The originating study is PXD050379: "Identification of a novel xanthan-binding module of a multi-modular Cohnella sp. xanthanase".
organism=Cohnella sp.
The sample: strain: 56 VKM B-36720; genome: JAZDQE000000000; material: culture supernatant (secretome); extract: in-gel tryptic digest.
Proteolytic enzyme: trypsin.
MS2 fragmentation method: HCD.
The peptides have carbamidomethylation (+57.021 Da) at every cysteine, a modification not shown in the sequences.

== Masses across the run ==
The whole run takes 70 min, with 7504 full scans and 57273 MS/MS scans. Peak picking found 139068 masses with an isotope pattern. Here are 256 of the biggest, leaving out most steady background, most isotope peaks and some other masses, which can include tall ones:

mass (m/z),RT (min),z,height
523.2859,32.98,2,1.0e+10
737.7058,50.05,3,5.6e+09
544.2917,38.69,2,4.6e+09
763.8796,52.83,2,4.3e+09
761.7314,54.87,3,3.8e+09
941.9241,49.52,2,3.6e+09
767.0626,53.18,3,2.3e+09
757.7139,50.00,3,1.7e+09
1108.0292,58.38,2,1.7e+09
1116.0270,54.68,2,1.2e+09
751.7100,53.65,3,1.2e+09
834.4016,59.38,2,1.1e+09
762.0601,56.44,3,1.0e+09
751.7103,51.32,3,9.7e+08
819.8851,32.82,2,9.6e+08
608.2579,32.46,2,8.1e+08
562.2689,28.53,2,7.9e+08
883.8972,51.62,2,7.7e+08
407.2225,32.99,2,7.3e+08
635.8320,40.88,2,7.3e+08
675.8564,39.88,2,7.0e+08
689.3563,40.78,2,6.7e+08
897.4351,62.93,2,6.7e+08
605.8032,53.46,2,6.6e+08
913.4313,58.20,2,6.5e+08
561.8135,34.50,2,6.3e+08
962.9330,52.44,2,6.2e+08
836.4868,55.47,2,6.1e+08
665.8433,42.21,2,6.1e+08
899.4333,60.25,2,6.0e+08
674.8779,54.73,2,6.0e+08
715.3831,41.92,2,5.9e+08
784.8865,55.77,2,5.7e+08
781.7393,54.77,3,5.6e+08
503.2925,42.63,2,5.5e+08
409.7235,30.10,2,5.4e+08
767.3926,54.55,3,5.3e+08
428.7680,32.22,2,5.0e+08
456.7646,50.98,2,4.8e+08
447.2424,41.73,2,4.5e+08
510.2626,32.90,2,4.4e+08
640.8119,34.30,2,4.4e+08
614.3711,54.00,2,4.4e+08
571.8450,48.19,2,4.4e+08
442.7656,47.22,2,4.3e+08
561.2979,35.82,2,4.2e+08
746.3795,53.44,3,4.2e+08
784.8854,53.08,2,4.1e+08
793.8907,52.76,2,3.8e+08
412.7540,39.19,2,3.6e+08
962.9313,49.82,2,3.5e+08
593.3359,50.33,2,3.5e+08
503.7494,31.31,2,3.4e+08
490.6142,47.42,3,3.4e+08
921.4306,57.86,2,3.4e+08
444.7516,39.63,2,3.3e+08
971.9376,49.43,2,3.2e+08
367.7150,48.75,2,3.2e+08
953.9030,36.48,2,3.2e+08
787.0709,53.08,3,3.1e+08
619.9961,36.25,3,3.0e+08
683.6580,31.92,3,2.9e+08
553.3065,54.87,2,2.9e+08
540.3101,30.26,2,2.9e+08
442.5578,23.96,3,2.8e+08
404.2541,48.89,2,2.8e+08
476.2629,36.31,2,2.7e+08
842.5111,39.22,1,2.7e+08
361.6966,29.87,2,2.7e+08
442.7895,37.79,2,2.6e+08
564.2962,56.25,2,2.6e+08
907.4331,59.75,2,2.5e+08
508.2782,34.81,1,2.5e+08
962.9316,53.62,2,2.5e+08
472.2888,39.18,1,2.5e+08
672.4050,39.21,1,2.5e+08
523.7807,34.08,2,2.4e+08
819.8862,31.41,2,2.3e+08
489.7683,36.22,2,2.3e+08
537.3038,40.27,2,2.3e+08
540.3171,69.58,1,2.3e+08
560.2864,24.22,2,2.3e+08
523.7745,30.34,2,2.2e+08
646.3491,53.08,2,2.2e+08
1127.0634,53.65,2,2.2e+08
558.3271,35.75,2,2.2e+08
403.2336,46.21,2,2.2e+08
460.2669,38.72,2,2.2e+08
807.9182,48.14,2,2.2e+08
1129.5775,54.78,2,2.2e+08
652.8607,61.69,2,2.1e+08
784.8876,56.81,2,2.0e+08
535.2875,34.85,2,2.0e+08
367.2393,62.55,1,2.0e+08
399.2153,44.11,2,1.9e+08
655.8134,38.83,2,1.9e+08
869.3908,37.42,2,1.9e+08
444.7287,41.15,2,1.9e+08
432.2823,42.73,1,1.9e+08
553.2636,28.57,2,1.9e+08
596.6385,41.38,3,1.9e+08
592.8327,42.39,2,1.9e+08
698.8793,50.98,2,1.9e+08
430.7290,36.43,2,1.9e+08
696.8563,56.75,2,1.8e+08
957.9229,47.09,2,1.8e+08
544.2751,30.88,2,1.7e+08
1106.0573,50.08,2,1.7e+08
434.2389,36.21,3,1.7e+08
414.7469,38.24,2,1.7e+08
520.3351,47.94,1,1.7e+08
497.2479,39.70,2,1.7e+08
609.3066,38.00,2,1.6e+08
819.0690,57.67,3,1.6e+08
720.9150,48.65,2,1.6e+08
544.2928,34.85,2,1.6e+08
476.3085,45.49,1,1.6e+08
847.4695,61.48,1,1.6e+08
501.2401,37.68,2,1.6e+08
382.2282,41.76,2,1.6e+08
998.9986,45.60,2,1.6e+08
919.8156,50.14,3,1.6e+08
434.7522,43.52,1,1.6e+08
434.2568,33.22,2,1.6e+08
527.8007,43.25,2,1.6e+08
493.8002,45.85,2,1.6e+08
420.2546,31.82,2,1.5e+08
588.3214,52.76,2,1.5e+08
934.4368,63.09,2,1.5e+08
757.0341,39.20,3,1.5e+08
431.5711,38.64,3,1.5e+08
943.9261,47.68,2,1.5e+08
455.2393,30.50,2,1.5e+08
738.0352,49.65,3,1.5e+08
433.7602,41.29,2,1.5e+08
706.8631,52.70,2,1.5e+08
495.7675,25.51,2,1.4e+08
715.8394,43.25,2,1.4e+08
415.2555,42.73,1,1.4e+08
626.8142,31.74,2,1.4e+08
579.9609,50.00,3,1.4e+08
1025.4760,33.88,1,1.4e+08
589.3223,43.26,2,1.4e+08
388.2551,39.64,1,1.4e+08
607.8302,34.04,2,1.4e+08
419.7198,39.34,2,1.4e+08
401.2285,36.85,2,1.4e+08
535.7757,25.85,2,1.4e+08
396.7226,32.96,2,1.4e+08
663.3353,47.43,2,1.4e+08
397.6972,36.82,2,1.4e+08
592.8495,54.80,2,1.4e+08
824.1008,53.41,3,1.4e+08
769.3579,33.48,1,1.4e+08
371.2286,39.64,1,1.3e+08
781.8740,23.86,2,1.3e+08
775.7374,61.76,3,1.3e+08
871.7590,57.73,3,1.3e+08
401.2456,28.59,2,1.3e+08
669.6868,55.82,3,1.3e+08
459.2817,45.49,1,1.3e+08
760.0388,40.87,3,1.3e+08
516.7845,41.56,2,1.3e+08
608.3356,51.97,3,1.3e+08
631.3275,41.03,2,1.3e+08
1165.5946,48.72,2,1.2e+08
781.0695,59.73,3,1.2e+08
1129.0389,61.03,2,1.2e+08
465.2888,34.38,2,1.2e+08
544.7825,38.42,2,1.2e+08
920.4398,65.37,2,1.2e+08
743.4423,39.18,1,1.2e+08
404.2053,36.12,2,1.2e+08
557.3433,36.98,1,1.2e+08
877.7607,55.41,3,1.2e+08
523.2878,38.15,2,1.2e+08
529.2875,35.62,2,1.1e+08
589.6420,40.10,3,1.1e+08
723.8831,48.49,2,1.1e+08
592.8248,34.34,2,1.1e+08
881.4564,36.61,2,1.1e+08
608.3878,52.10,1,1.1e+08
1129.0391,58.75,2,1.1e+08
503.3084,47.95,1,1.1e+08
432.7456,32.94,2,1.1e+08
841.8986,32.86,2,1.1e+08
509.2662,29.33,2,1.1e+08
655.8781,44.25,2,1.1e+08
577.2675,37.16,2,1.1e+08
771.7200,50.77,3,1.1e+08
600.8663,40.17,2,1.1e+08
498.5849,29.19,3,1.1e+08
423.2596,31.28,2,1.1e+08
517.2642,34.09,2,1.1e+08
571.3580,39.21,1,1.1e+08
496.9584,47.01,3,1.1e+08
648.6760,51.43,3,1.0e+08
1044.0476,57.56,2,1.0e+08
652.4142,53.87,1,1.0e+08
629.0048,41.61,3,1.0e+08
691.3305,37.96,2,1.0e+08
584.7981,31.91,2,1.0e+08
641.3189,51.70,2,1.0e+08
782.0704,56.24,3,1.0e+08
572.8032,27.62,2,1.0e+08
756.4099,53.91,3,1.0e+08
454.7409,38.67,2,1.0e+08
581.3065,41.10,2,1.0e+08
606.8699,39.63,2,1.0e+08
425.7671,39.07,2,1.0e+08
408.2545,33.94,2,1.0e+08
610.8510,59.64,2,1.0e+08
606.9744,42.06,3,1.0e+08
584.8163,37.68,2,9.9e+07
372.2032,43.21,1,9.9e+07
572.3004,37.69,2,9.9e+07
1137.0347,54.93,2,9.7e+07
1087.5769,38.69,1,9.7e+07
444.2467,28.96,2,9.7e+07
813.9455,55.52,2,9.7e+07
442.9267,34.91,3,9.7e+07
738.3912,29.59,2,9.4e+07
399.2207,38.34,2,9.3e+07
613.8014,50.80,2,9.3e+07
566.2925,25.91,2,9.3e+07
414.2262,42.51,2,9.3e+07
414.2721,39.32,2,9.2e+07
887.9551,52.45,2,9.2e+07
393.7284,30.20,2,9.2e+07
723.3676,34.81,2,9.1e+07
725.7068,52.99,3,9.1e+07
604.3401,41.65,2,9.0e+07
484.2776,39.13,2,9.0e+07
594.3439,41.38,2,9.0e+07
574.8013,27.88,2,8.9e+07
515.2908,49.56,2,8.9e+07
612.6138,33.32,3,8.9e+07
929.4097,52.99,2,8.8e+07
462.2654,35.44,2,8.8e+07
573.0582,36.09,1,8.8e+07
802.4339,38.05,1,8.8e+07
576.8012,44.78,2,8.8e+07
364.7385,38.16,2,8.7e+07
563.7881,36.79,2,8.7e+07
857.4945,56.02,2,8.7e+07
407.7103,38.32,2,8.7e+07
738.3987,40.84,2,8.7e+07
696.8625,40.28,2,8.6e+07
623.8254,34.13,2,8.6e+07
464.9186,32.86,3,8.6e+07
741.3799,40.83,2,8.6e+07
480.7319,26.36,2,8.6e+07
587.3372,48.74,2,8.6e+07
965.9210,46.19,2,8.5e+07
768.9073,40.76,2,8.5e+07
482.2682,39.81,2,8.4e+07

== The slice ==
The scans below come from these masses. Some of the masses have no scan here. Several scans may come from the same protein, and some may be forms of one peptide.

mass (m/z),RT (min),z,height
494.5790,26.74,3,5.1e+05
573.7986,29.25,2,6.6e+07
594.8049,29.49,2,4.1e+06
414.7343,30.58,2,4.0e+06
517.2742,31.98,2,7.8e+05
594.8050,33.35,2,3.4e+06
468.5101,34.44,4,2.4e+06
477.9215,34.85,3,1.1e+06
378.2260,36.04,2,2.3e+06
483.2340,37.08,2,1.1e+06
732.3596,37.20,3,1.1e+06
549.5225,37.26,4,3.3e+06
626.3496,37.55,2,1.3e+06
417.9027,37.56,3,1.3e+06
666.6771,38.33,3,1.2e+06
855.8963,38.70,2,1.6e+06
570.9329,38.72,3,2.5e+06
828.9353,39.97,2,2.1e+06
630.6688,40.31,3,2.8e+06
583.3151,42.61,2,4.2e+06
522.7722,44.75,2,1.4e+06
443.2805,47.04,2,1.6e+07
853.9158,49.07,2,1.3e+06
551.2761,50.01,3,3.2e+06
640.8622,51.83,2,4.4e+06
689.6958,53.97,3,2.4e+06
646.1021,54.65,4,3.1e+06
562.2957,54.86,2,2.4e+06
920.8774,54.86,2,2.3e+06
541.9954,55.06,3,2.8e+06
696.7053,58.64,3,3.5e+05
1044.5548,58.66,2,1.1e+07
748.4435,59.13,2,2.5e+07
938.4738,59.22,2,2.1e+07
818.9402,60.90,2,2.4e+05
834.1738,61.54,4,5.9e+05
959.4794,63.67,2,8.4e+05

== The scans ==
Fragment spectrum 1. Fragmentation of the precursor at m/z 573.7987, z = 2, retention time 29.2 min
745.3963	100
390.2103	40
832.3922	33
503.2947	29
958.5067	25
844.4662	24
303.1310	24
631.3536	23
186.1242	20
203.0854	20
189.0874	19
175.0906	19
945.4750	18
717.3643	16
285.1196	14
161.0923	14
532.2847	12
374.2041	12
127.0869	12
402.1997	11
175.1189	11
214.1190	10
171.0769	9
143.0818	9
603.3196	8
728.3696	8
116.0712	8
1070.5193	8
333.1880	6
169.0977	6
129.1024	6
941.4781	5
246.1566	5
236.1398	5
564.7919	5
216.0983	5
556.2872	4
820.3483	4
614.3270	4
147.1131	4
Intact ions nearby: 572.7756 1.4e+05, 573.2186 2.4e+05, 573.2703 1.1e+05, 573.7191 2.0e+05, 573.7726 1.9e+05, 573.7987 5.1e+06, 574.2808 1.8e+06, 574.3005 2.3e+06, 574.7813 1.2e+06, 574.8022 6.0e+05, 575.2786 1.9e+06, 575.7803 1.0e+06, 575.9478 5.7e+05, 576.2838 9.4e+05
Peak identities: y7 (745.3963), y4 (390.2103), y5 (503.2947), y9 (958.5067), y8 (844.4662), b3 (303.1310), y6 (631.3536), NV-CO internal (186.1242), b2 (189.0874), b3-H2O (285.1196), a2 (161.0923), a4 (374.2041), b4 (402.1997), y1 (175.1189), NV internal (214.1190), b2-H2O (171.0769), y7-NH3 (728.3696), y3 (333.1880), y9-NH3 (941.4781), y2 (246.1566), p-H2O++ (564.7919), TN internal (216.0983), y6-NH3 (614.3270)
Rank 1: STNVNQLGSAR, confident, 99%

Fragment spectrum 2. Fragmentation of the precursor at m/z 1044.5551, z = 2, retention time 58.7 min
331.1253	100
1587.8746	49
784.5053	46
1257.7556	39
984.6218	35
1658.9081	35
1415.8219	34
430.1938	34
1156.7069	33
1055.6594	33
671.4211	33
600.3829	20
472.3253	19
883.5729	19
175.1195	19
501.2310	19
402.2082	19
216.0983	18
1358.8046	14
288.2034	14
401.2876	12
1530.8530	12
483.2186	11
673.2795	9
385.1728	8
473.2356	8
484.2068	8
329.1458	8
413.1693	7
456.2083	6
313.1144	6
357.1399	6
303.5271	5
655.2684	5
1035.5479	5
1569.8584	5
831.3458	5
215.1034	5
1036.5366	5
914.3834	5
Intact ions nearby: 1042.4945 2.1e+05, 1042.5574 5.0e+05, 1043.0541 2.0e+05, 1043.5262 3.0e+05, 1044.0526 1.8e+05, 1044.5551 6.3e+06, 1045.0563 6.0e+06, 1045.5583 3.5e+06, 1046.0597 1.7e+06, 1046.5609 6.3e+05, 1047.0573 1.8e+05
Peak identities: b3 (331.1253), y16 (1587.8746), y7 (784.5053), y12 (1257.7556), y9 (984.6218), y17 (1658.9081), y14 (1415.8219), b4 (430.1938), y11 (1156.7069), y10 (1055.6594), y6 (671.4211), y5 (600.3829), y4 (472.3253), y8 (883.5729), y1 (175.1195), b5 (501.2310), b2 (216.0983), y13 (1358.8046), y2 (288.2034), y3 (401.2876), y15 (1530.8530), b5-H2O (483.2186), b7 (673.2795), a5 (473.2356), b5-NH3 (484.2068), NDV internal (329.1458), b4-NH3 (413.1693), b3-H2O (313.1144), b7-H2O (655.2684), p-H2O++ (1035.5479), y16-H2O (1569.8584), b9 (831.3458), DV internal (215.1034), b10-H2O (914.3834)
Rank 1: TNDVAGDGTTTATVLAQAIIR, confident, 99%

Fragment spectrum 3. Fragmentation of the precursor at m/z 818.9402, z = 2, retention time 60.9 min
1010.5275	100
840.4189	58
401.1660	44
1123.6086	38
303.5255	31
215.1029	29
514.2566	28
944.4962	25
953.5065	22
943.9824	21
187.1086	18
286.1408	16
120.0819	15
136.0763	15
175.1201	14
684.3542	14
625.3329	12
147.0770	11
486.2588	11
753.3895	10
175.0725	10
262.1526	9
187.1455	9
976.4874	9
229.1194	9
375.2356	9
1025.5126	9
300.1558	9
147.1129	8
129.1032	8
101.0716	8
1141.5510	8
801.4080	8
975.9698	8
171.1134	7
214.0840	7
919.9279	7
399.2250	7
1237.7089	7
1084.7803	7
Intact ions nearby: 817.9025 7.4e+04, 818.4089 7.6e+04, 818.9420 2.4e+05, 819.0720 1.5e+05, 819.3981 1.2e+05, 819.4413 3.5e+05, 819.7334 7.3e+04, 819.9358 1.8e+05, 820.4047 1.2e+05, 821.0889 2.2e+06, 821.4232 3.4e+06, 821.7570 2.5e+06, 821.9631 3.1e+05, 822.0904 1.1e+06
Peak identities: y9 (1010.5275), y7 (840.4189), b4 (401.1660), y10 (1123.6086), b2 (215.1029), b5 (514.2566), y8 (953.5065), a2 (187.1086), b3 (286.1408), imm(Y) (136.0763), y1 (175.1201), b7 (684.3542), y5 (625.3329), a5 (486.2588), y6 (753.3895), y2 (262.1526), DL internal (229.1194), y3 (375.2356), ADL internal (300.1558), imm(Q) (101.0716), VA internal (171.1134), VADL internal (399.2250)
Rank 1: DVADLLGISQSYISR, fairly confident, 90%

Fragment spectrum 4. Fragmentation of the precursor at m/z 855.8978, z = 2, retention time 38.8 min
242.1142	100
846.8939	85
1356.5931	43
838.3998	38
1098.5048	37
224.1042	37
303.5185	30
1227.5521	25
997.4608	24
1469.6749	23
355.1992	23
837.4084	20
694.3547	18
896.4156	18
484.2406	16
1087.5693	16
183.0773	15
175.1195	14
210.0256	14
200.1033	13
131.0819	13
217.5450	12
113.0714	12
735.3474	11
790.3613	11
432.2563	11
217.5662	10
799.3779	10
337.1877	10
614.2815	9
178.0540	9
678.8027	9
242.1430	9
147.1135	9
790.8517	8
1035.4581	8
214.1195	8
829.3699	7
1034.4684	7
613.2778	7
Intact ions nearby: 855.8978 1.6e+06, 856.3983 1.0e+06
Peak identities: b2 (242.1142), p-H2O++ (846.8939), y11 (1356.5931), y9 (1098.5048), b2-H2O (224.1042), y10 (1227.5521), y8 (997.4608), y12 (1469.6749), b3 (355.1992), y5 (694.3547), y7 (896.4156), b4 (484.2406), y12++ (735.3474), y13-H2O++ (790.3613), y3 (432.2563), y13++ (799.3779), b3-H2O (337.1877), y10++ (614.2815), y11++ (678.8027), y1 (147.1135), y13-NH3++ (790.8517), a2 (214.1195), b5 (613.2778)
Rank 1: (ac)-AQIEETTSDFDREK, fairly confident, 85%

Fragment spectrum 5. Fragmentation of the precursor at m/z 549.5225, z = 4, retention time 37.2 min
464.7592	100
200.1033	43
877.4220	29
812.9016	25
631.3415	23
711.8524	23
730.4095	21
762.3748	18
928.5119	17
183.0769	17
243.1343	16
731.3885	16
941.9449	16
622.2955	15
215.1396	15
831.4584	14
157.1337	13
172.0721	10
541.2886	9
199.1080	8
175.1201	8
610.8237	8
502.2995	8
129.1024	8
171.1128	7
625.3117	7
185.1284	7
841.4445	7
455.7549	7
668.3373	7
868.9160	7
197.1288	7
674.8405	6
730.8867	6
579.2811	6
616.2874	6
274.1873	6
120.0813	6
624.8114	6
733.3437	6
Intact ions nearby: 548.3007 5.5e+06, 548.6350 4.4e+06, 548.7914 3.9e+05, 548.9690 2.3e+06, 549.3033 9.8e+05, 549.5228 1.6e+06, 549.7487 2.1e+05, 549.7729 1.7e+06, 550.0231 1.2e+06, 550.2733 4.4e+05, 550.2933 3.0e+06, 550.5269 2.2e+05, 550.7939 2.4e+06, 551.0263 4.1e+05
Peak identities: b2 (200.1033), y14++ (877.4220), y13++ (812.9016), y11++ (711.8524), y12++ (762.3748), b2-NH3 (183.0769), y15++ (941.9449), y1 (175.1201), y9++ (610.8237), y10++ (668.3373), y14-NH3++ (868.9160), imm(F) (120.0813)
Rank 1: AQIEETTSDFDREKLQER, confident, 99%

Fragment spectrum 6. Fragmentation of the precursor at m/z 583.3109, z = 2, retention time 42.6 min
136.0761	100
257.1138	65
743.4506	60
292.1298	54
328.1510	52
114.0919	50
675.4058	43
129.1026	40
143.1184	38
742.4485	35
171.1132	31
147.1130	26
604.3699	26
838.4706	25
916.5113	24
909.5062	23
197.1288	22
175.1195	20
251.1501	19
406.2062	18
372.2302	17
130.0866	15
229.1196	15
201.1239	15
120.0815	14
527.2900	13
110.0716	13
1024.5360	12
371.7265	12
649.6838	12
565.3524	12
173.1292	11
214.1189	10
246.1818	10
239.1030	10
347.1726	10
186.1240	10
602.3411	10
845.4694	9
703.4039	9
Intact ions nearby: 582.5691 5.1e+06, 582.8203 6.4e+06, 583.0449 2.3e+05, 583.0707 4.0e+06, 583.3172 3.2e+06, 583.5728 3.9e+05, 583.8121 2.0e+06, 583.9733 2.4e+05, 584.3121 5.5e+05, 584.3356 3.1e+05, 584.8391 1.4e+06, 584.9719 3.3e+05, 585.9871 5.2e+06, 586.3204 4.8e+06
Peak identities: imm(Y) (136.0761), y8 isotope (743.4506), b3 (292.1298), y1-H2O (129.1026), y8 (742.4485), y1 (147.1130), y8++ isotope (372.2302), y1-NH3 (130.0866), y8++ (371.7265), y2 (246.1818)
Rank 1: AGYMPGVATAVK selected as M+1, fairly confident, 85%

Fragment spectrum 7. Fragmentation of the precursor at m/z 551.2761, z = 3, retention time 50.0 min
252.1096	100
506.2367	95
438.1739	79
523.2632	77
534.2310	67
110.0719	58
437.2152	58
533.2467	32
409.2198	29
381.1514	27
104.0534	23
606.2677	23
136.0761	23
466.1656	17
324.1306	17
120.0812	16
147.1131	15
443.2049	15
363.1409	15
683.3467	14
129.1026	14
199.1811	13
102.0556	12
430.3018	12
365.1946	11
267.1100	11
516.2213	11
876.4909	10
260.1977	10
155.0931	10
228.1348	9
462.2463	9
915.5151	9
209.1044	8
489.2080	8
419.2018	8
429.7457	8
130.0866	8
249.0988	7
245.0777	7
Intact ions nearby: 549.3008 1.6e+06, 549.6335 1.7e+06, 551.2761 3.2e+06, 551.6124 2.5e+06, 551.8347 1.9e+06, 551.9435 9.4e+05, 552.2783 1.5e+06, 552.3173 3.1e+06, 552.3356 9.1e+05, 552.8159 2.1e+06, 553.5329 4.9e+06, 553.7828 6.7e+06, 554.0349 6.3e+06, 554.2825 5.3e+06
Peak identities: imm(H) (110.0719), imm(M) (104.0534), b5 (606.2677), imm(Y) (136.0761), y1 (147.1131), b4 (443.2049), y1-H2O (129.1026), imm(E) (102.0556), y4 (430.3018), y2 (260.1977), y8 (915.5151), b2 (209.1044), y1-NH3 (130.0866)
Rank 1: HAYAYMDEQIGLLK, confident, 99%

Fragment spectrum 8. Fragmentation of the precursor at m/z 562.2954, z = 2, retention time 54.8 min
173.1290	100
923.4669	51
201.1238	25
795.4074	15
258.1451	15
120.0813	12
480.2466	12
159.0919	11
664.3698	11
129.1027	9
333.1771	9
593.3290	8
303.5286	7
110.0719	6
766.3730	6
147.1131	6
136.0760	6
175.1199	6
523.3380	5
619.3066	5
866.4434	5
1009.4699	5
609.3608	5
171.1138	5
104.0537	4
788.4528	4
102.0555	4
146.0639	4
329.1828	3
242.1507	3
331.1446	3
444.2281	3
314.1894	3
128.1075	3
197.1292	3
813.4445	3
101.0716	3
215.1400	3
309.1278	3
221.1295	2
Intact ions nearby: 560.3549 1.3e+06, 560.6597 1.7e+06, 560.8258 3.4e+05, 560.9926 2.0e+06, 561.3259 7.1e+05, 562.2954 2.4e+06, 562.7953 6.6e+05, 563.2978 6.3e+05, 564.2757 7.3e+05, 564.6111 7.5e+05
Peak identities: a2 (173.1290), y9 (923.4669), b2 (201.1238), y7 (795.4074), b3 (258.1451), imm(F) (120.0813), y4 (480.2466), y6 (664.3698), y1-H2O (129.1027), y3 (333.1771), y5 (593.3290), y1 (147.1131), y8 (866.4434), LG internal (171.1138), imm(M) (104.0537), imm(E) (102.0555), b4 (329.1828), LGA internal (242.1507), GAMA internal (331.1446)
Rank 1: SLGAMALFGEK, confident, 99%

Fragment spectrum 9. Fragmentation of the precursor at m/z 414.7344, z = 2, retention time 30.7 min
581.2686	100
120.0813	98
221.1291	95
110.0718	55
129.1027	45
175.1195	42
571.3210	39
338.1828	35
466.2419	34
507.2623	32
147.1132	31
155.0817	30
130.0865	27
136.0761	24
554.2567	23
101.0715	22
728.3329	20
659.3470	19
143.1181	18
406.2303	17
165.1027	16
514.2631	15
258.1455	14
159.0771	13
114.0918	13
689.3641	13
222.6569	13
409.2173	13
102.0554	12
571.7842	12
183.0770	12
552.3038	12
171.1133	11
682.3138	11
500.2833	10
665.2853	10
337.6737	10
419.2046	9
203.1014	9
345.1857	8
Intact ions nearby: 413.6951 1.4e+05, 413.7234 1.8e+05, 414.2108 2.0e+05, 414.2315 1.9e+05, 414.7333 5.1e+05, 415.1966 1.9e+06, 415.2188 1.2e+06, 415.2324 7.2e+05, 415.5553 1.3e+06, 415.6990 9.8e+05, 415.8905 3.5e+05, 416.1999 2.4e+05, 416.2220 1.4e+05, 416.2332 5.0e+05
Peak identities: y1 (175.1195), y5 (571.3210), b3 (258.1455), b2 (159.0771), imm(E) (102.0554), y4 (500.2833)
Rank 1: TGVAEVPR, fairly confident, 90%

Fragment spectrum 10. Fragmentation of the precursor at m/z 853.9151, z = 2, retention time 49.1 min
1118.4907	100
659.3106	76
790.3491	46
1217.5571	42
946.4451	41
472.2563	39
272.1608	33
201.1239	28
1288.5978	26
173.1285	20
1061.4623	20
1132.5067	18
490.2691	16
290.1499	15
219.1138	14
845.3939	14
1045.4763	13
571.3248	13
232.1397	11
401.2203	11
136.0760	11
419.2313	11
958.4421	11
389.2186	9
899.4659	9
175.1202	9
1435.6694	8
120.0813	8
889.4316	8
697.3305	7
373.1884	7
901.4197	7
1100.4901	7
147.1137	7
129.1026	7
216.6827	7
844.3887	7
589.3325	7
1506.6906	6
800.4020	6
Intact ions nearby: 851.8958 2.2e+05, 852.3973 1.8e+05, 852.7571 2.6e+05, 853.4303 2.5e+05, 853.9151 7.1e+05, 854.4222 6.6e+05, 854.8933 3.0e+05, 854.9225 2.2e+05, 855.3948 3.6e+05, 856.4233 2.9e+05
Peak identities: y11 (1118.4907), y6 (659.3106), y7 (790.3491), y12 (1217.5571), y9 (946.4451), b5-H2O (472.2563), b3 (272.1608), b2 (201.1239), y13 (1288.5978), a2 (173.1285), y10 (1061.4623), b5 (490.2691), AFA internal (290.1499), AF internal (219.1138), p-NH3++ (845.3939), b6-H2O (571.3248), y2 (232.1397), b4-H2O (401.2203), b4 (419.2313), VAFA internal (389.2186), b10-H2O (899.4659), y1 (175.1202), y14 (1435.6694), imm(F) (120.0813), y8 (889.4316), y11-H2O (1100.4901), b6 (589.3325), y15 (1506.6906), b9-H2O (800.4020)
Rank 1: TVAFAVGDGVMPSNEGR, confident, 99%

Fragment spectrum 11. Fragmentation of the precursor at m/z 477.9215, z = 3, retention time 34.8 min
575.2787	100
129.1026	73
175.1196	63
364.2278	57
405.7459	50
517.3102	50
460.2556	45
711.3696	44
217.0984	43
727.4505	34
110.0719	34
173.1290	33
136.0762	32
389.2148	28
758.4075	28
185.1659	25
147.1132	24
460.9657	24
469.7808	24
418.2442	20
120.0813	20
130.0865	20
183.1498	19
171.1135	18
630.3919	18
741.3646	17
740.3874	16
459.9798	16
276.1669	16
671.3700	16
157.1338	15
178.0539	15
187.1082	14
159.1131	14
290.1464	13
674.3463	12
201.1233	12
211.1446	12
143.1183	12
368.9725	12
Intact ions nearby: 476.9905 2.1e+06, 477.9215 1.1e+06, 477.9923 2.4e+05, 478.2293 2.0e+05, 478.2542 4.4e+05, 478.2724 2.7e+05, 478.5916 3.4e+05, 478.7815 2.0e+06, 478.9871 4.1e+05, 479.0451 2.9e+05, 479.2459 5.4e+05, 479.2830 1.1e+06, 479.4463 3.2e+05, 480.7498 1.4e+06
Peak identities: y5 (575.2787), a2 (129.1026), y1 (175.1196), y4 (460.2556), y3 (389.2148), b8 (758.4075), b8-H2O (740.3874), b7 (671.3700), y2 (290.1464), y6 (674.3463)
Rank 1: VGDKVTASVDAVDR, confident, 99%

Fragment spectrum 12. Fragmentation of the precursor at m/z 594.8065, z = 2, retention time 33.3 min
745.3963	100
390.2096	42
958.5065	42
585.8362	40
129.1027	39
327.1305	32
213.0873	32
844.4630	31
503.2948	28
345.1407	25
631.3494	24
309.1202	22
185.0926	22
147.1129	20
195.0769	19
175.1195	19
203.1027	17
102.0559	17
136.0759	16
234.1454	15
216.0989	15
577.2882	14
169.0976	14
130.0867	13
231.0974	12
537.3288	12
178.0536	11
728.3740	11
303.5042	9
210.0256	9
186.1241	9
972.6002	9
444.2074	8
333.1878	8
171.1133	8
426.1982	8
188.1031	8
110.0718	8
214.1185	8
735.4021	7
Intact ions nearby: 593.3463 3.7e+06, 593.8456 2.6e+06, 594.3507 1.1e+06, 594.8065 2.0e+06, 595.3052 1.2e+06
Against scan 1, the neutral mass is about 42.02 Da heavier. Recurring here: scan 1's y1, y3, y4, y5, y6, y7, y8 and y9. Shifted by that mass: scan 1's b2 to 231.0974, b3 to 345.1407, b4 to 444.2074.
Peak identities: y7 (745.3963), y4 (390.2096), y9 (958.5065), b3-H2O (327.1305), b2-H2O (213.0873), y8 (844.4630), y5 (503.2948), b3 (345.1407), y6 (631.3494), y1 (175.1195), a2 (203.1027), a1 (102.0559), TN internal (216.0989), b2 (231.0974), y7-NH3 (728.3740), NV-CO internal (186.1241), b4 (444.2074), y3 (333.1878), LG internal (171.1133), b4-H2O (426.1982), TN-CO internal (188.1031), NV internal (214.1185)
Rank 1: (ac)-STNVNQLGSAR, leaning, 80%

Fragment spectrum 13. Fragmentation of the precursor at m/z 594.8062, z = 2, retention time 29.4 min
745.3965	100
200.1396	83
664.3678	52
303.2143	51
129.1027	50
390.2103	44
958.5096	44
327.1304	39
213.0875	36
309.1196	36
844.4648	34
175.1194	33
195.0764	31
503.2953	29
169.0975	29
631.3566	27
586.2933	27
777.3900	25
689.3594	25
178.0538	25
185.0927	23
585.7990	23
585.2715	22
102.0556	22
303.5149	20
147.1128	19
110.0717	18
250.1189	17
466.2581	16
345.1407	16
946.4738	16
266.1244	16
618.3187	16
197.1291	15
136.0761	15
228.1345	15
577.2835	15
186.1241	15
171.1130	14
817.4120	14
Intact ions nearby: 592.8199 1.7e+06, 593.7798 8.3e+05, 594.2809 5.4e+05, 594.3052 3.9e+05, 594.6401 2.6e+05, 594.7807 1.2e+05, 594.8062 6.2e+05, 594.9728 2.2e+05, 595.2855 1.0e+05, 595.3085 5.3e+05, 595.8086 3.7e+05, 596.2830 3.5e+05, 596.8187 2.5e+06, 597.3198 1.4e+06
Compared with scan 1, this peptide measures about 42.01 Da heavier. Shared peaks include that scan's y1, y4, y5, y6, y7, y8 and y9. Moved by the same mass: scan 1's b3 to 345.1407.
Peak identities: y7 (745.3965), y4 (390.2103), y9 (958.5096), b3-H2O (327.1304), b2-H2O (213.0875), y8 (844.4648), y1 (175.1194), y5 (503.2953), y6 (631.3566), p-NH3++ (586.2933), p-H2O++ (585.7990), a1 (102.0556), b3 (345.1407), LG internal (171.1130)
Rank 1: (ac)-STNVNQLGSAR, fairly confident, 85%

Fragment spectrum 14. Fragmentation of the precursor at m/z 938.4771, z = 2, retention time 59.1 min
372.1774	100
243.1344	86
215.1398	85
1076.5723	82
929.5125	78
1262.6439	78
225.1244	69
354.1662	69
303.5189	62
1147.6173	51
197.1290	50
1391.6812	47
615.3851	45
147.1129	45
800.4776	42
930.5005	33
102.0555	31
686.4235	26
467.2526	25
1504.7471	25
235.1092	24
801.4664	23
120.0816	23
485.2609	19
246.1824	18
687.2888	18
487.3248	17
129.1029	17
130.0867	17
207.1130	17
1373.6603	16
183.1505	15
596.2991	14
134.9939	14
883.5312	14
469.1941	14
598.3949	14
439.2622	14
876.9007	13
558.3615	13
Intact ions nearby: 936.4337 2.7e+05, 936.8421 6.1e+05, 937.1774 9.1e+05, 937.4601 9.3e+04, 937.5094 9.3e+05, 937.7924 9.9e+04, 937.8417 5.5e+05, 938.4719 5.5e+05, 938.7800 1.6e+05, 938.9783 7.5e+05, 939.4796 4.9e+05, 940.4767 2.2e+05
Peak identities: b3 (372.1774), b2 (243.1344), a2 (215.1398), y10 (1076.5723), y9 (929.5125), y12 (1262.6439), b2-H2O (225.1244), b3-H2O (354.1662), y11 (1147.6173), y13 (1391.6812), y6 (615.3851), y1 (147.1129), a1 (102.0555), y7 (686.4235), b4-H2O (467.2526), y14 (1504.7471), imm(F) (120.0816), b4 (485.2609), y2 (246.1824), y4 (487.3248), y1-H2O (129.1029), y1-NH3 (130.0867), y13-H2O (1373.6603), b5-H2O (596.2991), y5 (558.3615)
Rank 1: EIELEDAFENAGAQLVK, confident, 99%

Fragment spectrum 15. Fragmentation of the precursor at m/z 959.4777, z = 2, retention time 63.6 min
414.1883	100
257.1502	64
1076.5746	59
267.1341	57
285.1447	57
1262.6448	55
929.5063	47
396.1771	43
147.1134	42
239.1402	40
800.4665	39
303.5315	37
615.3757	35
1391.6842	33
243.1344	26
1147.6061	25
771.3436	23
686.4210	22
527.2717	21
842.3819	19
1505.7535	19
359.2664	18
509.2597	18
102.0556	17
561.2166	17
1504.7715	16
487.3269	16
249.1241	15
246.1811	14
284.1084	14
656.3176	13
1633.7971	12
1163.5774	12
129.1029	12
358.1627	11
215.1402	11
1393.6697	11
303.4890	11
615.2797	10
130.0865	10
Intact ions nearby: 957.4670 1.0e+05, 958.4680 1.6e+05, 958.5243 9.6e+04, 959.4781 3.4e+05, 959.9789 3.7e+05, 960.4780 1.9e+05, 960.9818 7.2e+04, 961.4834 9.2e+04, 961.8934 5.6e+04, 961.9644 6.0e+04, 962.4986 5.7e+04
Compared with scan 14, this peptide measures about 42.00 Da heavier. The peaks in common include that scan's y6, y7, y9, y10, y11, y12, y13 and y14. Moved by the same mass: scan 14's b3 to 414.1883, b4 to 527.2717.
Peak identities: b3 (414.1883), a2 (257.1502), y10 (1076.5746), b2-H2O (267.1341), b2 (285.1447), y12 (1262.6448), y9 (929.5063), b3-H2O (396.1771), y1 (147.1134), y8 (800.4665), y6 (615.3757), y13 (1391.6842), IE internal (243.1344), y11 (1147.6061), b6 (771.3436), y7 (686.4210), b4 (527.2717), b7 (842.3819), y3 (359.2664), b4-H2O (509.2597), imm(E) (102.0556), y14 (1504.7715), y4 (487.3269), y2 (246.1811), b5 (656.3176), y15 (1633.7971), y1-H2O (129.1029), LED internal (358.1627), IE-CO internal (215.1402), y1-NH3 (130.0865)
Rank 1: (ac)-EIELEDAFENAGAQLVK, tentative, 60%

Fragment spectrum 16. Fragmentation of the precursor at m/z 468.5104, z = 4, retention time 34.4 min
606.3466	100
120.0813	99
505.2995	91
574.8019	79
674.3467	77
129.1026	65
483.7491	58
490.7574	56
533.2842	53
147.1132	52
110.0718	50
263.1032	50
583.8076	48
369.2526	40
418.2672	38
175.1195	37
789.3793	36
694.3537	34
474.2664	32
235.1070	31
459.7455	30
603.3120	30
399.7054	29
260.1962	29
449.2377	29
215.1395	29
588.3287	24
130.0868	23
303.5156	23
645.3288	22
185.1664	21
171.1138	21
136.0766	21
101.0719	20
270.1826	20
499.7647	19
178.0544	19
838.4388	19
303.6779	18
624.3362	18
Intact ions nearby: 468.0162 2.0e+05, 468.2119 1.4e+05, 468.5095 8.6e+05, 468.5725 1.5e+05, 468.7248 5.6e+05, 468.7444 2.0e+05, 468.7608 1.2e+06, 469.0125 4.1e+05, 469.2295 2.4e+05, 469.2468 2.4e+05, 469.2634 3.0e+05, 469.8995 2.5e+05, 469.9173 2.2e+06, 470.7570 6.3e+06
Peak identities: y6 (606.3466), y5 (505.2995), b11-H2O++ (574.8019), y1-H2O (129.1026), b9++ (483.7491), b10++ (533.2842), y1 (147.1132), imm(H) (110.0718), b11++ (583.8076), y4 (418.2672), y2 (260.1962), TL internal (215.1395), y1-NH3 (130.0868), imm(Q) (101.0719), b8 (838.4388), y6++ (303.6779), b12-H2O++ (624.3362)
Rank 1: APHGQPLHQVTVTSGTLK, confident, 99%

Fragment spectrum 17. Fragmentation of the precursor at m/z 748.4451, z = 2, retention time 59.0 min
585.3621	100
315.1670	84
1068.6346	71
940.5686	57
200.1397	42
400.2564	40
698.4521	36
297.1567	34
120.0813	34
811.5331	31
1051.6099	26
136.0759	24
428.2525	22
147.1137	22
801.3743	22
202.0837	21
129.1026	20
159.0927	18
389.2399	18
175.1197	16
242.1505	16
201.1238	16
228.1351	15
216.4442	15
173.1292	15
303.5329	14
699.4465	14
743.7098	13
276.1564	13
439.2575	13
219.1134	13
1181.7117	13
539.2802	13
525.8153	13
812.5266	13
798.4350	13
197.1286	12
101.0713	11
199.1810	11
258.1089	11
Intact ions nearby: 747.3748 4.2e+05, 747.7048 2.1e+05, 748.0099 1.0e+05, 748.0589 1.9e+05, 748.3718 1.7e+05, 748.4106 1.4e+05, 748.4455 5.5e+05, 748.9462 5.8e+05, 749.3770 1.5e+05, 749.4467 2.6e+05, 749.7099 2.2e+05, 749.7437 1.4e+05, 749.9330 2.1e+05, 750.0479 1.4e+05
Peak identities: y5 (585.3621), b3 (315.1670), y9 (1068.6346), y8 (940.5686), NI-CO internal (200.1397), a4 (400.2564), y6 (698.4521), b3-H2O (297.1567), y7 (811.5331), y9-NH3 (1051.6099), b4 (428.2525), y1 (147.1137), SN internal (202.0837), y1-H2O (129.1026), y3 (389.2399), IQ internal (242.1505), b2 (201.1238), NI internal (228.1351), a2 (173.1292), y2 (276.1564), PVLE internal (439.2575), y10 (1181.7117), b5-NH3 (539.2802), y9-H2O++ (525.8153), b7 (798.4350), PV internal (197.1286), imm(Q) (101.0713), QE internal (258.1089)
Rank 1: ISNIQEILPVLEK, confident, 99%

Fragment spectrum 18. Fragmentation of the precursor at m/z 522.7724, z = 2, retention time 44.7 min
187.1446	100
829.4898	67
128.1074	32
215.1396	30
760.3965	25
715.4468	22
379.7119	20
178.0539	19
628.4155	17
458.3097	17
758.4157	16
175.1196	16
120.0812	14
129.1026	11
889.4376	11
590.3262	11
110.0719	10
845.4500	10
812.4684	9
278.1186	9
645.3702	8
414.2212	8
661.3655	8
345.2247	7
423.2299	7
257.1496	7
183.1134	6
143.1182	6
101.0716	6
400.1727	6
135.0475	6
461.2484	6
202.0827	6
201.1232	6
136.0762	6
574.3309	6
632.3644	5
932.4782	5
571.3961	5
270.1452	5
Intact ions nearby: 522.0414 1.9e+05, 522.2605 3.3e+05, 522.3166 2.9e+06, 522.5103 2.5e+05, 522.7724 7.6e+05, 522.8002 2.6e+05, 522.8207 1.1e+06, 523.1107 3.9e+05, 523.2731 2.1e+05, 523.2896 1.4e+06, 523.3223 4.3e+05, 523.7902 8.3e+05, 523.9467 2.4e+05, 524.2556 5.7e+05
Peak identities: a1 (128.1074), y7 (760.3965), y1 (175.1196), y8 (889.4376), y6 (645.3702), a2 (257.1496), b3 (400.1727), y4 (461.2484), y5 (574.3309)
Rank 1: (ac)-IEDALNATR, fairly confident, 90%

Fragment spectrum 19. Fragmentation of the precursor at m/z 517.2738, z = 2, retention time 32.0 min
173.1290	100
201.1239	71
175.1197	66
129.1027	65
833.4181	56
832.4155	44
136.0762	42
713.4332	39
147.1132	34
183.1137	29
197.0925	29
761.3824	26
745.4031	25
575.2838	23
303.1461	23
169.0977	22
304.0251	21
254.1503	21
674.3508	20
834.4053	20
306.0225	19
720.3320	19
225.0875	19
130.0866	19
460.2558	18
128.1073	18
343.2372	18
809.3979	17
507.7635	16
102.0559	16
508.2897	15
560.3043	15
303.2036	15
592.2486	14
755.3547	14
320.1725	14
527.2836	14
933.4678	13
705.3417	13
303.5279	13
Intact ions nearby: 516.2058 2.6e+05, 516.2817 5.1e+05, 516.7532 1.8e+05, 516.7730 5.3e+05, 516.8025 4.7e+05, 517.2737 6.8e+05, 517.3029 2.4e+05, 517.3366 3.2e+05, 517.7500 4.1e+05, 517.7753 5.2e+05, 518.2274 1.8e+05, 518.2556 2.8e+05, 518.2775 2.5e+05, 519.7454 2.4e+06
Peak identities: a2 (173.1290), b2 (201.1239), y1 (175.1197), y8 isotope (833.4181), y8 (832.4155), b2-H2O (183.1137), y7 (761.3824), y5 (575.2838), b3-H2O (254.1503), y6 (674.3508), y4 (460.2558), p-H2O++ (507.7635), y9 (933.4678)
Rank 1: VTASVDAVDR selected as M+1, confident, 99%

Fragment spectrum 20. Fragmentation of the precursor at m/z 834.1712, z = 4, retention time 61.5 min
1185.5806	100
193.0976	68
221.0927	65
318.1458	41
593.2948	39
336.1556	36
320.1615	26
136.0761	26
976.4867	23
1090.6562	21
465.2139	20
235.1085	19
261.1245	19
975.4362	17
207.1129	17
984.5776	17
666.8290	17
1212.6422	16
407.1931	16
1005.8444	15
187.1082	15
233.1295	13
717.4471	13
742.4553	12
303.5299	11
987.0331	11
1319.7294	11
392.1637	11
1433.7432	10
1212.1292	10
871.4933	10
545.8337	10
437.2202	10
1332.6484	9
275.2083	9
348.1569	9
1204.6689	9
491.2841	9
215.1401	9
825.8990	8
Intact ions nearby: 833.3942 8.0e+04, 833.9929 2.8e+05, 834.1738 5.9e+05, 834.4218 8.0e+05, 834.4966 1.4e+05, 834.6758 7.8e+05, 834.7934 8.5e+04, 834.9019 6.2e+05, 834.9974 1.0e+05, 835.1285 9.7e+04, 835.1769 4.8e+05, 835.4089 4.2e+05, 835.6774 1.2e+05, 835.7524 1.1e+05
Peak identities: a2 (193.0976), b2 (221.0927), b3 (320.1615), imm(Y) (136.0761), y9 (1090.6562), PY internal (261.1245), b4 (407.1931), y3-NH3++ (187.1082), PY-CO internal (233.1295), y6 (717.4471), y17-H2O++ (987.0331), y11 (1319.7294), PYM internal (392.1637), y21++ (1212.1292), y9++ (545.8337), y2 (275.2083), SPY internal (348.1569), y4 (491.2841), IT internal (215.1401)
Rank 1: GYVSPYMITDTDKMEAVLDNPYILITDKK, fairly confident, 90%

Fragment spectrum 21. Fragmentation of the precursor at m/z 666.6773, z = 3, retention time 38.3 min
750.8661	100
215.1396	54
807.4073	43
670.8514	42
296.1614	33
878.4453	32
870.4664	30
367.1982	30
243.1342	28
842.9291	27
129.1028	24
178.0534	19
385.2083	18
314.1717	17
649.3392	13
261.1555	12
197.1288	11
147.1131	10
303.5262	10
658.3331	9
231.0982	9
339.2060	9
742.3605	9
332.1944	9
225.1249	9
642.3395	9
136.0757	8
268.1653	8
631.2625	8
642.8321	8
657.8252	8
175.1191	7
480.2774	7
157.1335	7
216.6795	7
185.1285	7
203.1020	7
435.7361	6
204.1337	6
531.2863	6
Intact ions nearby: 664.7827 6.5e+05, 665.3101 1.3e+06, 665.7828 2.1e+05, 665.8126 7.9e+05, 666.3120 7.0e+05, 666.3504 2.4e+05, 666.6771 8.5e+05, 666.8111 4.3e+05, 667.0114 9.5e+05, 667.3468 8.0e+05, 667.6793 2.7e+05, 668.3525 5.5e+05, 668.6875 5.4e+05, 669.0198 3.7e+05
Peak identities: y17++ (750.8661), a2 (215.1396), y18++ (807.4073), y16++ (670.8514), b3-H2O (296.1614), y20++ (878.4453), y9 (870.4664), b4-H2O (367.1982), b2 (243.1342), y19++ (842.9291), y1-H2O (129.1028), b4 (385.2083), b3 (314.1717), y3 (261.1555), y1 (147.1131), y17-NH3++ (742.3605), y4 (332.1944), b2-H2O (225.1249), y15++ (642.3395), b5-H2O (480.2774), LA-CO internal (157.1335), LA internal (185.1285), y9++ (435.7361), y2 (204.1337), y6 (531.2863)
Rank 1: ELAAICGGGGGGKPELAQAGGK, leaning, 65%; alternatively EIAAICGGGGGGKPELAQAGGK, doubtful, 30%

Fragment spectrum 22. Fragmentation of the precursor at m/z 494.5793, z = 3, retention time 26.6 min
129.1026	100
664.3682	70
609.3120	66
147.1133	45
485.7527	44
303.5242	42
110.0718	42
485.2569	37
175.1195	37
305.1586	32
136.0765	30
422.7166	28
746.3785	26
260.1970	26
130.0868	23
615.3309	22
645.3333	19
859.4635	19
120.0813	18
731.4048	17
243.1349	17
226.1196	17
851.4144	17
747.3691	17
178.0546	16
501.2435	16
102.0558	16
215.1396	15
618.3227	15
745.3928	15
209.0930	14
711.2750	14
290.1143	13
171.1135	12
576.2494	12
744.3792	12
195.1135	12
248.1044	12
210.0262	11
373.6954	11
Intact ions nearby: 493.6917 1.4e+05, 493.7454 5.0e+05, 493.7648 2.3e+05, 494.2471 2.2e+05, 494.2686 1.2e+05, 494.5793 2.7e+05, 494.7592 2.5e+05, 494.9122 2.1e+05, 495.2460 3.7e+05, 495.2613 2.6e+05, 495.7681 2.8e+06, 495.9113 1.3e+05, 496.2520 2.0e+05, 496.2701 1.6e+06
Peak identities: nothing assigned
Rank 1: no reliable match

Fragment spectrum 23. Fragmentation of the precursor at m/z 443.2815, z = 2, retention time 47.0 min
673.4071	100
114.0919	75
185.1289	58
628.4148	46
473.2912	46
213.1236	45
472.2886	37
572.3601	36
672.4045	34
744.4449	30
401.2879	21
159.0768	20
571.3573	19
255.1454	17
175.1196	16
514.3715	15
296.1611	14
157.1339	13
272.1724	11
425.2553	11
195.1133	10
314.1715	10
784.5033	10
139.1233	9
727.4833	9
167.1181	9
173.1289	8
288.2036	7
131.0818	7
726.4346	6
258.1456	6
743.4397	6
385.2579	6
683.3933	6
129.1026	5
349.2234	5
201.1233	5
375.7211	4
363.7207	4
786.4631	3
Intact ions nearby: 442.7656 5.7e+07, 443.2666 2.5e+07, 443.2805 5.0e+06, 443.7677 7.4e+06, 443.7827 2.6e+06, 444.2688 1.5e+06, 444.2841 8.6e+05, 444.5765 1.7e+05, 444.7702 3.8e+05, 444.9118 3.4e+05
Peak identities: y5 (628.4148), y3 (401.2879), b2 (159.0768), y1 (175.1196), y4 (514.3715), y7 (784.5033), y6 (727.4833), y2 (288.2036), a2 (131.0818), b3 (258.1456)
Rank 1: TGVNIILR, confident, 99%

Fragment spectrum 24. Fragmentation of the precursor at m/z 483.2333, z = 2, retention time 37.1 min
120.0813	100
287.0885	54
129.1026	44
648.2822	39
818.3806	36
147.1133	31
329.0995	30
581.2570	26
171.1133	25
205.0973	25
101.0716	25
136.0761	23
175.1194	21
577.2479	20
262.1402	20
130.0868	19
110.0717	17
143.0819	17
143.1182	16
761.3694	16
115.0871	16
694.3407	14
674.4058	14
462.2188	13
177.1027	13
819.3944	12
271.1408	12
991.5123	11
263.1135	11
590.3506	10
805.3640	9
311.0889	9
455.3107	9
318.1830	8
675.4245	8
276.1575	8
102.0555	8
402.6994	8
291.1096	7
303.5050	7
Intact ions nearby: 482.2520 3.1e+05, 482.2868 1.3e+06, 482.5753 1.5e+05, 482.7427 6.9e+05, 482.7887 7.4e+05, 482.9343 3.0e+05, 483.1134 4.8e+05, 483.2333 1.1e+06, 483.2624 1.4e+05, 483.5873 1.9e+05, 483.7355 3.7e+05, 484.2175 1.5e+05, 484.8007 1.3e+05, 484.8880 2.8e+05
Peak identities: imm(F) (120.0813), y1-H2O (129.1026), y6 (648.2822), y8 (818.3806), y1 (147.1133), GL internal (171.1133), b2 (205.0973), y5 (577.2479), y1-NH3 (130.0868), GL-CO internal (143.1182), y7 (761.3694), y4 (462.2188), a2 (177.1027), b3 (318.1830), y2 (276.1575), imm(E) (102.0555)
Rank 1: FGLADGEEK, confident, 99%

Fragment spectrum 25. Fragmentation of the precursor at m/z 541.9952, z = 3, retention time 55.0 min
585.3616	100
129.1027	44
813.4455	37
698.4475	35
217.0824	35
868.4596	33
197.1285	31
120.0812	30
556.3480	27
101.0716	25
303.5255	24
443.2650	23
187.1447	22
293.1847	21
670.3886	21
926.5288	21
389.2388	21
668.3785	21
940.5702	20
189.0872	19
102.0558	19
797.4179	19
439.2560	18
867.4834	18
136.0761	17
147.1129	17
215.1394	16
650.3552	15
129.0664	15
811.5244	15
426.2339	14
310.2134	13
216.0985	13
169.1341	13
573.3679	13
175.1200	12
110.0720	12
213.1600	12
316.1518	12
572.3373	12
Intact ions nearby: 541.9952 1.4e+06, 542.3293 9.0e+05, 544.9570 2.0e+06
Compared with scan 17, this peptide measures about 128.09 Da heavier. Shared peaks include scan 17's y1, y3, y5, y6, y7 and y8. Shifted by that mass: that scan's b3 to 443.2650 (b4 here), b4 to 556.3480 (b5 here), b7 to 926.5288 (b8 here).
Peak identities: y5 (585.3616), y1-H2O (129.1027), b7 (813.4455), y6 (698.4475), b5 (556.3480), imm(Q) (101.0716), b4 (443.2650), y5++ (293.1847), b8 (926.5288), y3 (389.2388), y8 (940.5702), imm(E) (102.0558), PVLE internal (439.2560), y1 (147.1129), y7 (811.5244), b4-NH3 (426.2339), LPV internal (310.2134)
Rank 1: KISNIQEILPVLEK, confident, 99%

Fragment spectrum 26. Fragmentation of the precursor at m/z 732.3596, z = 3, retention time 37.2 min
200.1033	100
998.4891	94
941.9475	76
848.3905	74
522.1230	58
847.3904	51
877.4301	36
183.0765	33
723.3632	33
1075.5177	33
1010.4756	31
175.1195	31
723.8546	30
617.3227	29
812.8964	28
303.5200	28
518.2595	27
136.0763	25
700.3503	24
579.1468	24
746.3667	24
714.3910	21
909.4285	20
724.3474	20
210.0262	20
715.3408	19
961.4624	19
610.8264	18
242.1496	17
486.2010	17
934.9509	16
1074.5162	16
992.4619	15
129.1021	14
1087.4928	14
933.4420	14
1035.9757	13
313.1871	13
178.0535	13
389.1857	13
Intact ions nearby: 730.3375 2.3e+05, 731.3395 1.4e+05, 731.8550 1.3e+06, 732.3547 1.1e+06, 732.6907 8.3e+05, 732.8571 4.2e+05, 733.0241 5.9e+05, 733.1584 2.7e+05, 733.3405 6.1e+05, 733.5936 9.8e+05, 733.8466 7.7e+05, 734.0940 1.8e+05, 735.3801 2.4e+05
Peak identities: nothing assigned
Rank 1: unassigned

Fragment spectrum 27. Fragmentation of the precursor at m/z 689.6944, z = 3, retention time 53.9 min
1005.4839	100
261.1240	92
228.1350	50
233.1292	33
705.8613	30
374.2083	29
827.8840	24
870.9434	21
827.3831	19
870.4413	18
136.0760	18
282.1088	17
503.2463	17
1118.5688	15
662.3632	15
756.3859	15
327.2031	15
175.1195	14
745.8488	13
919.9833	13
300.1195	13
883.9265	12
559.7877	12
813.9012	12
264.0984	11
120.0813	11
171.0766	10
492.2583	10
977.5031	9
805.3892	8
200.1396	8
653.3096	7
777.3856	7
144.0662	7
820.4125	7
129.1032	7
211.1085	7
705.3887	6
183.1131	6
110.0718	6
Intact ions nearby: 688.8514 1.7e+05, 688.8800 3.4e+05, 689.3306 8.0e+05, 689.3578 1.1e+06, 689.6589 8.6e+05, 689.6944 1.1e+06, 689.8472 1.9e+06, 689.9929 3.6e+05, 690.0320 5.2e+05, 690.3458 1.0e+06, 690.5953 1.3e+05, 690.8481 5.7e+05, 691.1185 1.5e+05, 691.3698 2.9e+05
Peak identities: y9 (1005.4839), y9++ (503.2463), y10 (1118.5688), y10++ (559.7877), imm(F) (120.0813), y12-NH3++ (653.3096), y1-H2O (129.1032)
Rank 1: TIMELRFGLADGEEKTQK selected as M+1, doubtful, 25%; alternatively QVVLEDGTTVPCRGIFFK selected as M+1, doubtful, 20%

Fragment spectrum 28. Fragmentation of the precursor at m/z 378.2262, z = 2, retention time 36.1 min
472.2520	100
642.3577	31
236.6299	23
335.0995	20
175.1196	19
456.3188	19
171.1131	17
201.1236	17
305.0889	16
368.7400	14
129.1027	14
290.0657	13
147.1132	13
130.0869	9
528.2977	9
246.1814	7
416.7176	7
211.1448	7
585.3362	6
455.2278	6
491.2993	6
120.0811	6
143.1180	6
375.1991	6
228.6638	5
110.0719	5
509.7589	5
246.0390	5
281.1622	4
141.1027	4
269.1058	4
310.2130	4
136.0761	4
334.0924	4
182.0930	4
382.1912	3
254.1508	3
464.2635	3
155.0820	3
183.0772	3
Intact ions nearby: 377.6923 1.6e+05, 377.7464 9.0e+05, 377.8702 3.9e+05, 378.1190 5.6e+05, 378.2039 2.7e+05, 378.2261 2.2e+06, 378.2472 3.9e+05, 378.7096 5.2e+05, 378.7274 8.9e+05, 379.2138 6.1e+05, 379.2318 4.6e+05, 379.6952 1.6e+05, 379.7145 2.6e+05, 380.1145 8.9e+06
Peak identities: y4 (472.2520), y6 (642.3577), y4++ (236.6299), y1 (175.1196), b2 (171.1131), IP internal (211.1448), y5 (585.3362), y4-NH3 (455.2278), a2 (143.1180), y3 (375.1991)
Rank 1: IGIPAER, leaning, 65%; alternatively IGLPAER, doubtful, 30%

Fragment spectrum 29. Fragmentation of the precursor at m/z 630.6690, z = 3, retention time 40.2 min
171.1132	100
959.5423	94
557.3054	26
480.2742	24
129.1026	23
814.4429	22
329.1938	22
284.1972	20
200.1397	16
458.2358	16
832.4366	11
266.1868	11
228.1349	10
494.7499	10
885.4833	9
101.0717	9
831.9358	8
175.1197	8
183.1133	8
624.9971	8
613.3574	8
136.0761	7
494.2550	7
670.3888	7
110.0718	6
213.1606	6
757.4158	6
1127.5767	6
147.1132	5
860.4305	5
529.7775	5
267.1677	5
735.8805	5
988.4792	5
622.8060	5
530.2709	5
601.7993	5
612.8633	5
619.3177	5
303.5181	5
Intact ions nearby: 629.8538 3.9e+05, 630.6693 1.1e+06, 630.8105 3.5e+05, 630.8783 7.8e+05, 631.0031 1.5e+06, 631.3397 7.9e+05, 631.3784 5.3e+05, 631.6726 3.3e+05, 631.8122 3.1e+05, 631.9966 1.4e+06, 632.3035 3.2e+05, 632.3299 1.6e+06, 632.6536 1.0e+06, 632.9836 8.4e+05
Peak identities: y5 (557.3054), y8 (814.4429), y3 (329.1938), a2 (200.1397), y4 (458.2358), y16++ isotope (832.4366), b2 (228.1349), b9-NH3++ (494.7499), y9 (885.4833), a1 (101.0717), y16++ (831.9358), y1 (175.1197), p-NH3+++ (624.9971), b9-H2O++ (494.2550), y6 (670.3888), imm(H) (110.0718), y7 (757.4158), y11 (1127.5767), b8-NH3 (860.4305), b10-H2O++ (529.7775), b9-NH3 (988.4792), b10-NH3++ (530.2709), b12-H2O++ (601.7993)
Rank 1: QVLGEHVNQAGSLVEPGR, confident, 99%

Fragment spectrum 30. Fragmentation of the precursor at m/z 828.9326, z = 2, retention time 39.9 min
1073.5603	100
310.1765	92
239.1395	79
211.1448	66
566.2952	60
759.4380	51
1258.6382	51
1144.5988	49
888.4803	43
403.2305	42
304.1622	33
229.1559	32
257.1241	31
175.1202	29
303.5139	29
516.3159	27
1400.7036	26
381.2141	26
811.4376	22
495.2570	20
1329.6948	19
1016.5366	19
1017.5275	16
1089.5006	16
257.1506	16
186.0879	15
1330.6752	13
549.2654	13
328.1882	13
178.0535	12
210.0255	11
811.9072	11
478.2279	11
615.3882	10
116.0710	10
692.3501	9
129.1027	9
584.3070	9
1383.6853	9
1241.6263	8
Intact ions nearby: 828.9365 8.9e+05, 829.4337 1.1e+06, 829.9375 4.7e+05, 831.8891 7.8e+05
Peak identities: y10 (1073.5603), b3-H2O (310.1765), b2-H2O (239.1395), b6-H2O (566.2952), y7 (759.4380), y12 (1258.6382), y11 (1144.5988), y8 (888.4803), y3 (403.2305), y2 (304.1622), a2 (229.1559), AAN internal (257.1241), y1 (175.1202), y4 (516.3159), y14 (1400.7036), b4-H2O (381.2141), b5-H2O (495.2570), y9 (1016.5366), b2 (257.1506), AN internal (186.0879), b3 (328.1882), y5 (615.3882), a1 (116.0710), y14-NH3++ (692.3501), b6 (584.3070), y14-NH3 (1383.6853), y12-NH3 (1241.6263)
Rank 1: (ac)-TIAANAGQEGSVIVER, doubtful, 30%

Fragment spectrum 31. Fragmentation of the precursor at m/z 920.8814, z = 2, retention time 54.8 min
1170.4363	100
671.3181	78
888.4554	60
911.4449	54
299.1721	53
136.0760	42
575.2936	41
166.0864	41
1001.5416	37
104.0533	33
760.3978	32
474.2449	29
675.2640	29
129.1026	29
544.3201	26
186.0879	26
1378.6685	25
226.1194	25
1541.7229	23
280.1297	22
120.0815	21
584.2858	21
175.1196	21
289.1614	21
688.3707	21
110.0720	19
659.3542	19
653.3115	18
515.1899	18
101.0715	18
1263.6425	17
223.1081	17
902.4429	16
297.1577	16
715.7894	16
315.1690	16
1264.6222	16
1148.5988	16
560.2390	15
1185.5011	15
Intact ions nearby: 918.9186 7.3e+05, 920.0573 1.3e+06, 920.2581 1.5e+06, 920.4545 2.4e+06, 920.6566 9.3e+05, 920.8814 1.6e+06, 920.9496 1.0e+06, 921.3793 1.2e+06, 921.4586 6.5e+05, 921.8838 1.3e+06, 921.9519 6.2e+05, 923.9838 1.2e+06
Peak identities: y13 (1170.4363), b7 (671.3181), y1 (166.0864), imm(M) (104.0533), b2-H2O (226.1194), y3 (280.1297), imm(F) (120.0815), b7-H2O (653.3115), PGGMGD internal (515.1899), y2 (223.1081), b3-H2O (297.1577), b16++ (715.7894), b3 (315.1690), b13 (1185.5011)
Rank 1: DKAPAGMPGGMGDMGGMGGF, fairly confident, 90%

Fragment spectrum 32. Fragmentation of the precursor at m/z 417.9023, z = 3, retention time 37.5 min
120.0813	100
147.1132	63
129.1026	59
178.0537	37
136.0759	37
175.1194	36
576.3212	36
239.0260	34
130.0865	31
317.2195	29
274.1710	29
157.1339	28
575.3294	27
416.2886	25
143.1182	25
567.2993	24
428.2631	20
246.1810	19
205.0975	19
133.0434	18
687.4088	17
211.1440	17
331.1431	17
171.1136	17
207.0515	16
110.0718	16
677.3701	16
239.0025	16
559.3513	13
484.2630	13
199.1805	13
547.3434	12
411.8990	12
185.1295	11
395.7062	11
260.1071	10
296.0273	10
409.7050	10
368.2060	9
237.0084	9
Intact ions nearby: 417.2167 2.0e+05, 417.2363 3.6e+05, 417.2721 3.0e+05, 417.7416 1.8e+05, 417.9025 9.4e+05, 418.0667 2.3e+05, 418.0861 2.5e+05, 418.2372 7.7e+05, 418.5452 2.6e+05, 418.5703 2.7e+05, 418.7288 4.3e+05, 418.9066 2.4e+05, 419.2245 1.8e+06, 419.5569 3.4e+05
Peak identities: imm(F) (120.0813), y1 (147.1132), y1-H2O (129.1026), y5 (576.3212), y1-NH3 (130.0865), y3 (317.2195), b5 (575.3294), y4 (416.2886), VA-CO internal (143.1182), b4 (428.2631), y2 (246.1810), imm(C(cam)) (133.0434), CVA internal (331.1431), VA internal (171.1136), y6 (677.3701), p-H2O+++ (411.8990), CV internal (260.1071), b7-H2O++ (409.7050)
Rank 1: LRGTFTCVAVK, confident, 99%

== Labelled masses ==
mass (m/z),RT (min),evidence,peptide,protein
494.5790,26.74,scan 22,not assigned,-
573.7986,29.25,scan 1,STNVNQLGSAR,groL
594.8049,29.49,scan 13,(ac)-STNVNQLGSAR,groL
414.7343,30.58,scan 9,TGVAEVPR,alaS
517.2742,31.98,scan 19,VTASVDAVDR selected as M+1,alaS
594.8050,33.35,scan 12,(ac)-STNVNQLGSAR (uncertain),"groL, if the peptide is right"
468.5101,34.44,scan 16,APHGQPLHQVTVTSGTLK,alaS
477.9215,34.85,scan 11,VGDKVTASVDAVDR,alaS
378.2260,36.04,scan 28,IGIPAER (I or L uncertain),alaS
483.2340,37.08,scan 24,FGLADGEEK,sigE
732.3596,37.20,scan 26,not assigned,-
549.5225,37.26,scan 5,AQIEETTSDFDREKLQER,groL
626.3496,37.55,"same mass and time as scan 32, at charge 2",LRGTFTCVAVK,groL
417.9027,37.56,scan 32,LRGTFTCVAVK,groL
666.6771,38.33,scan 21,ELAAICGGGGGGKPELAQAGGK (I or L uncertain),alaS
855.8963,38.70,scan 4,(ac)-AQIEETTSDFDREK,groL
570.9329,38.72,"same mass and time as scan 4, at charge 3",(ac)-AQIEETTSDFDREK,groL
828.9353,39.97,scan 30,(ac)-TIAANAGQEGSVIVER (only a guess),"groL, if the peptide is right"
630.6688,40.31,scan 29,QVLGEHVNQAGSLVEPGR,alaS
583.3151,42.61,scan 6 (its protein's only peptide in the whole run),AGYMPGVATAVK selected as M+1,dapB (rests on one peptide)
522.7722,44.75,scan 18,(ac)-IEDALNATR,groL
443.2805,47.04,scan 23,TGVNIILR,groL
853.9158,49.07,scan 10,TVAFAVGDGVMPSNEGR,alaS
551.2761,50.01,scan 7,HAYAYMDEQIGLLK,alaS
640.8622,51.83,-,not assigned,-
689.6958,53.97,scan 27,TIMELRFGLADGEEKTQK selected as M+1 (only a guess),"sigE, if the peptide is right"
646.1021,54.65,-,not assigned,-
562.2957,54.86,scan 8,SLGAMALFGEK,alaS
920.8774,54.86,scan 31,DKAPAGMPGGMGDMGGMGGF,groL
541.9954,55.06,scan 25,KISNIQEILPVLEK,groL
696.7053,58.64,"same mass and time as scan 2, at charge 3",TNDVAGDGTTTATVLAQAIIR,groL
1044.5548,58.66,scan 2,TNDVAGDGTTTATVLAQAIIR,groL
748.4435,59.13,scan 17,ISNIQEILPVLEK,groL
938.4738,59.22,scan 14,EIELEDAFENAGAQLVK,groL
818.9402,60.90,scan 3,DVADLLGISQSYISR,sigE
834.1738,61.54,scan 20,GYVSPYMITDTDKMEAVLDNPYILITDKK,groL
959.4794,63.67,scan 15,(ac)-EIELEDAFENAGAQLVK (uncertain),"groL, if the peptide is right"

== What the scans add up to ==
- Scans 1, 2, 4, 5, 13, 14, 17, 18, 20, 23, 25, 31 and 32: 12 peptides of Chaperonin GroEL (groL, A0ABT6TC91, Cohnella hashimotonis). These scans cover residues 58-74, 80-100, 196-237, 265-275, 309-319, 349-366, 394-402, 435-442 and 525-544 of its 544 residues. Scans 12, 15 and 30 may belong here too.
- Scans 3 and 24: 2 peptides of RNA polymerase sigma factor (sigE, A0ABT6TI85, Cohnella hashimotonis). These scans cover residues 197-205 and 209-223 of its 240 residues. Scan 27 may belong here too.
- Scans 7, 8, 9, 10, 11, 16, 19, 21, 28 and 29: 10 peptides of Alanine--tRNA ligase (alaS, A0ABT6TIS6, Cohnella hashimotonis). These scans cover residues 144-150, 283-299, 528-559, 578-595, 640-650, 704-717, 725-732 and 837-858 of its 881 residues.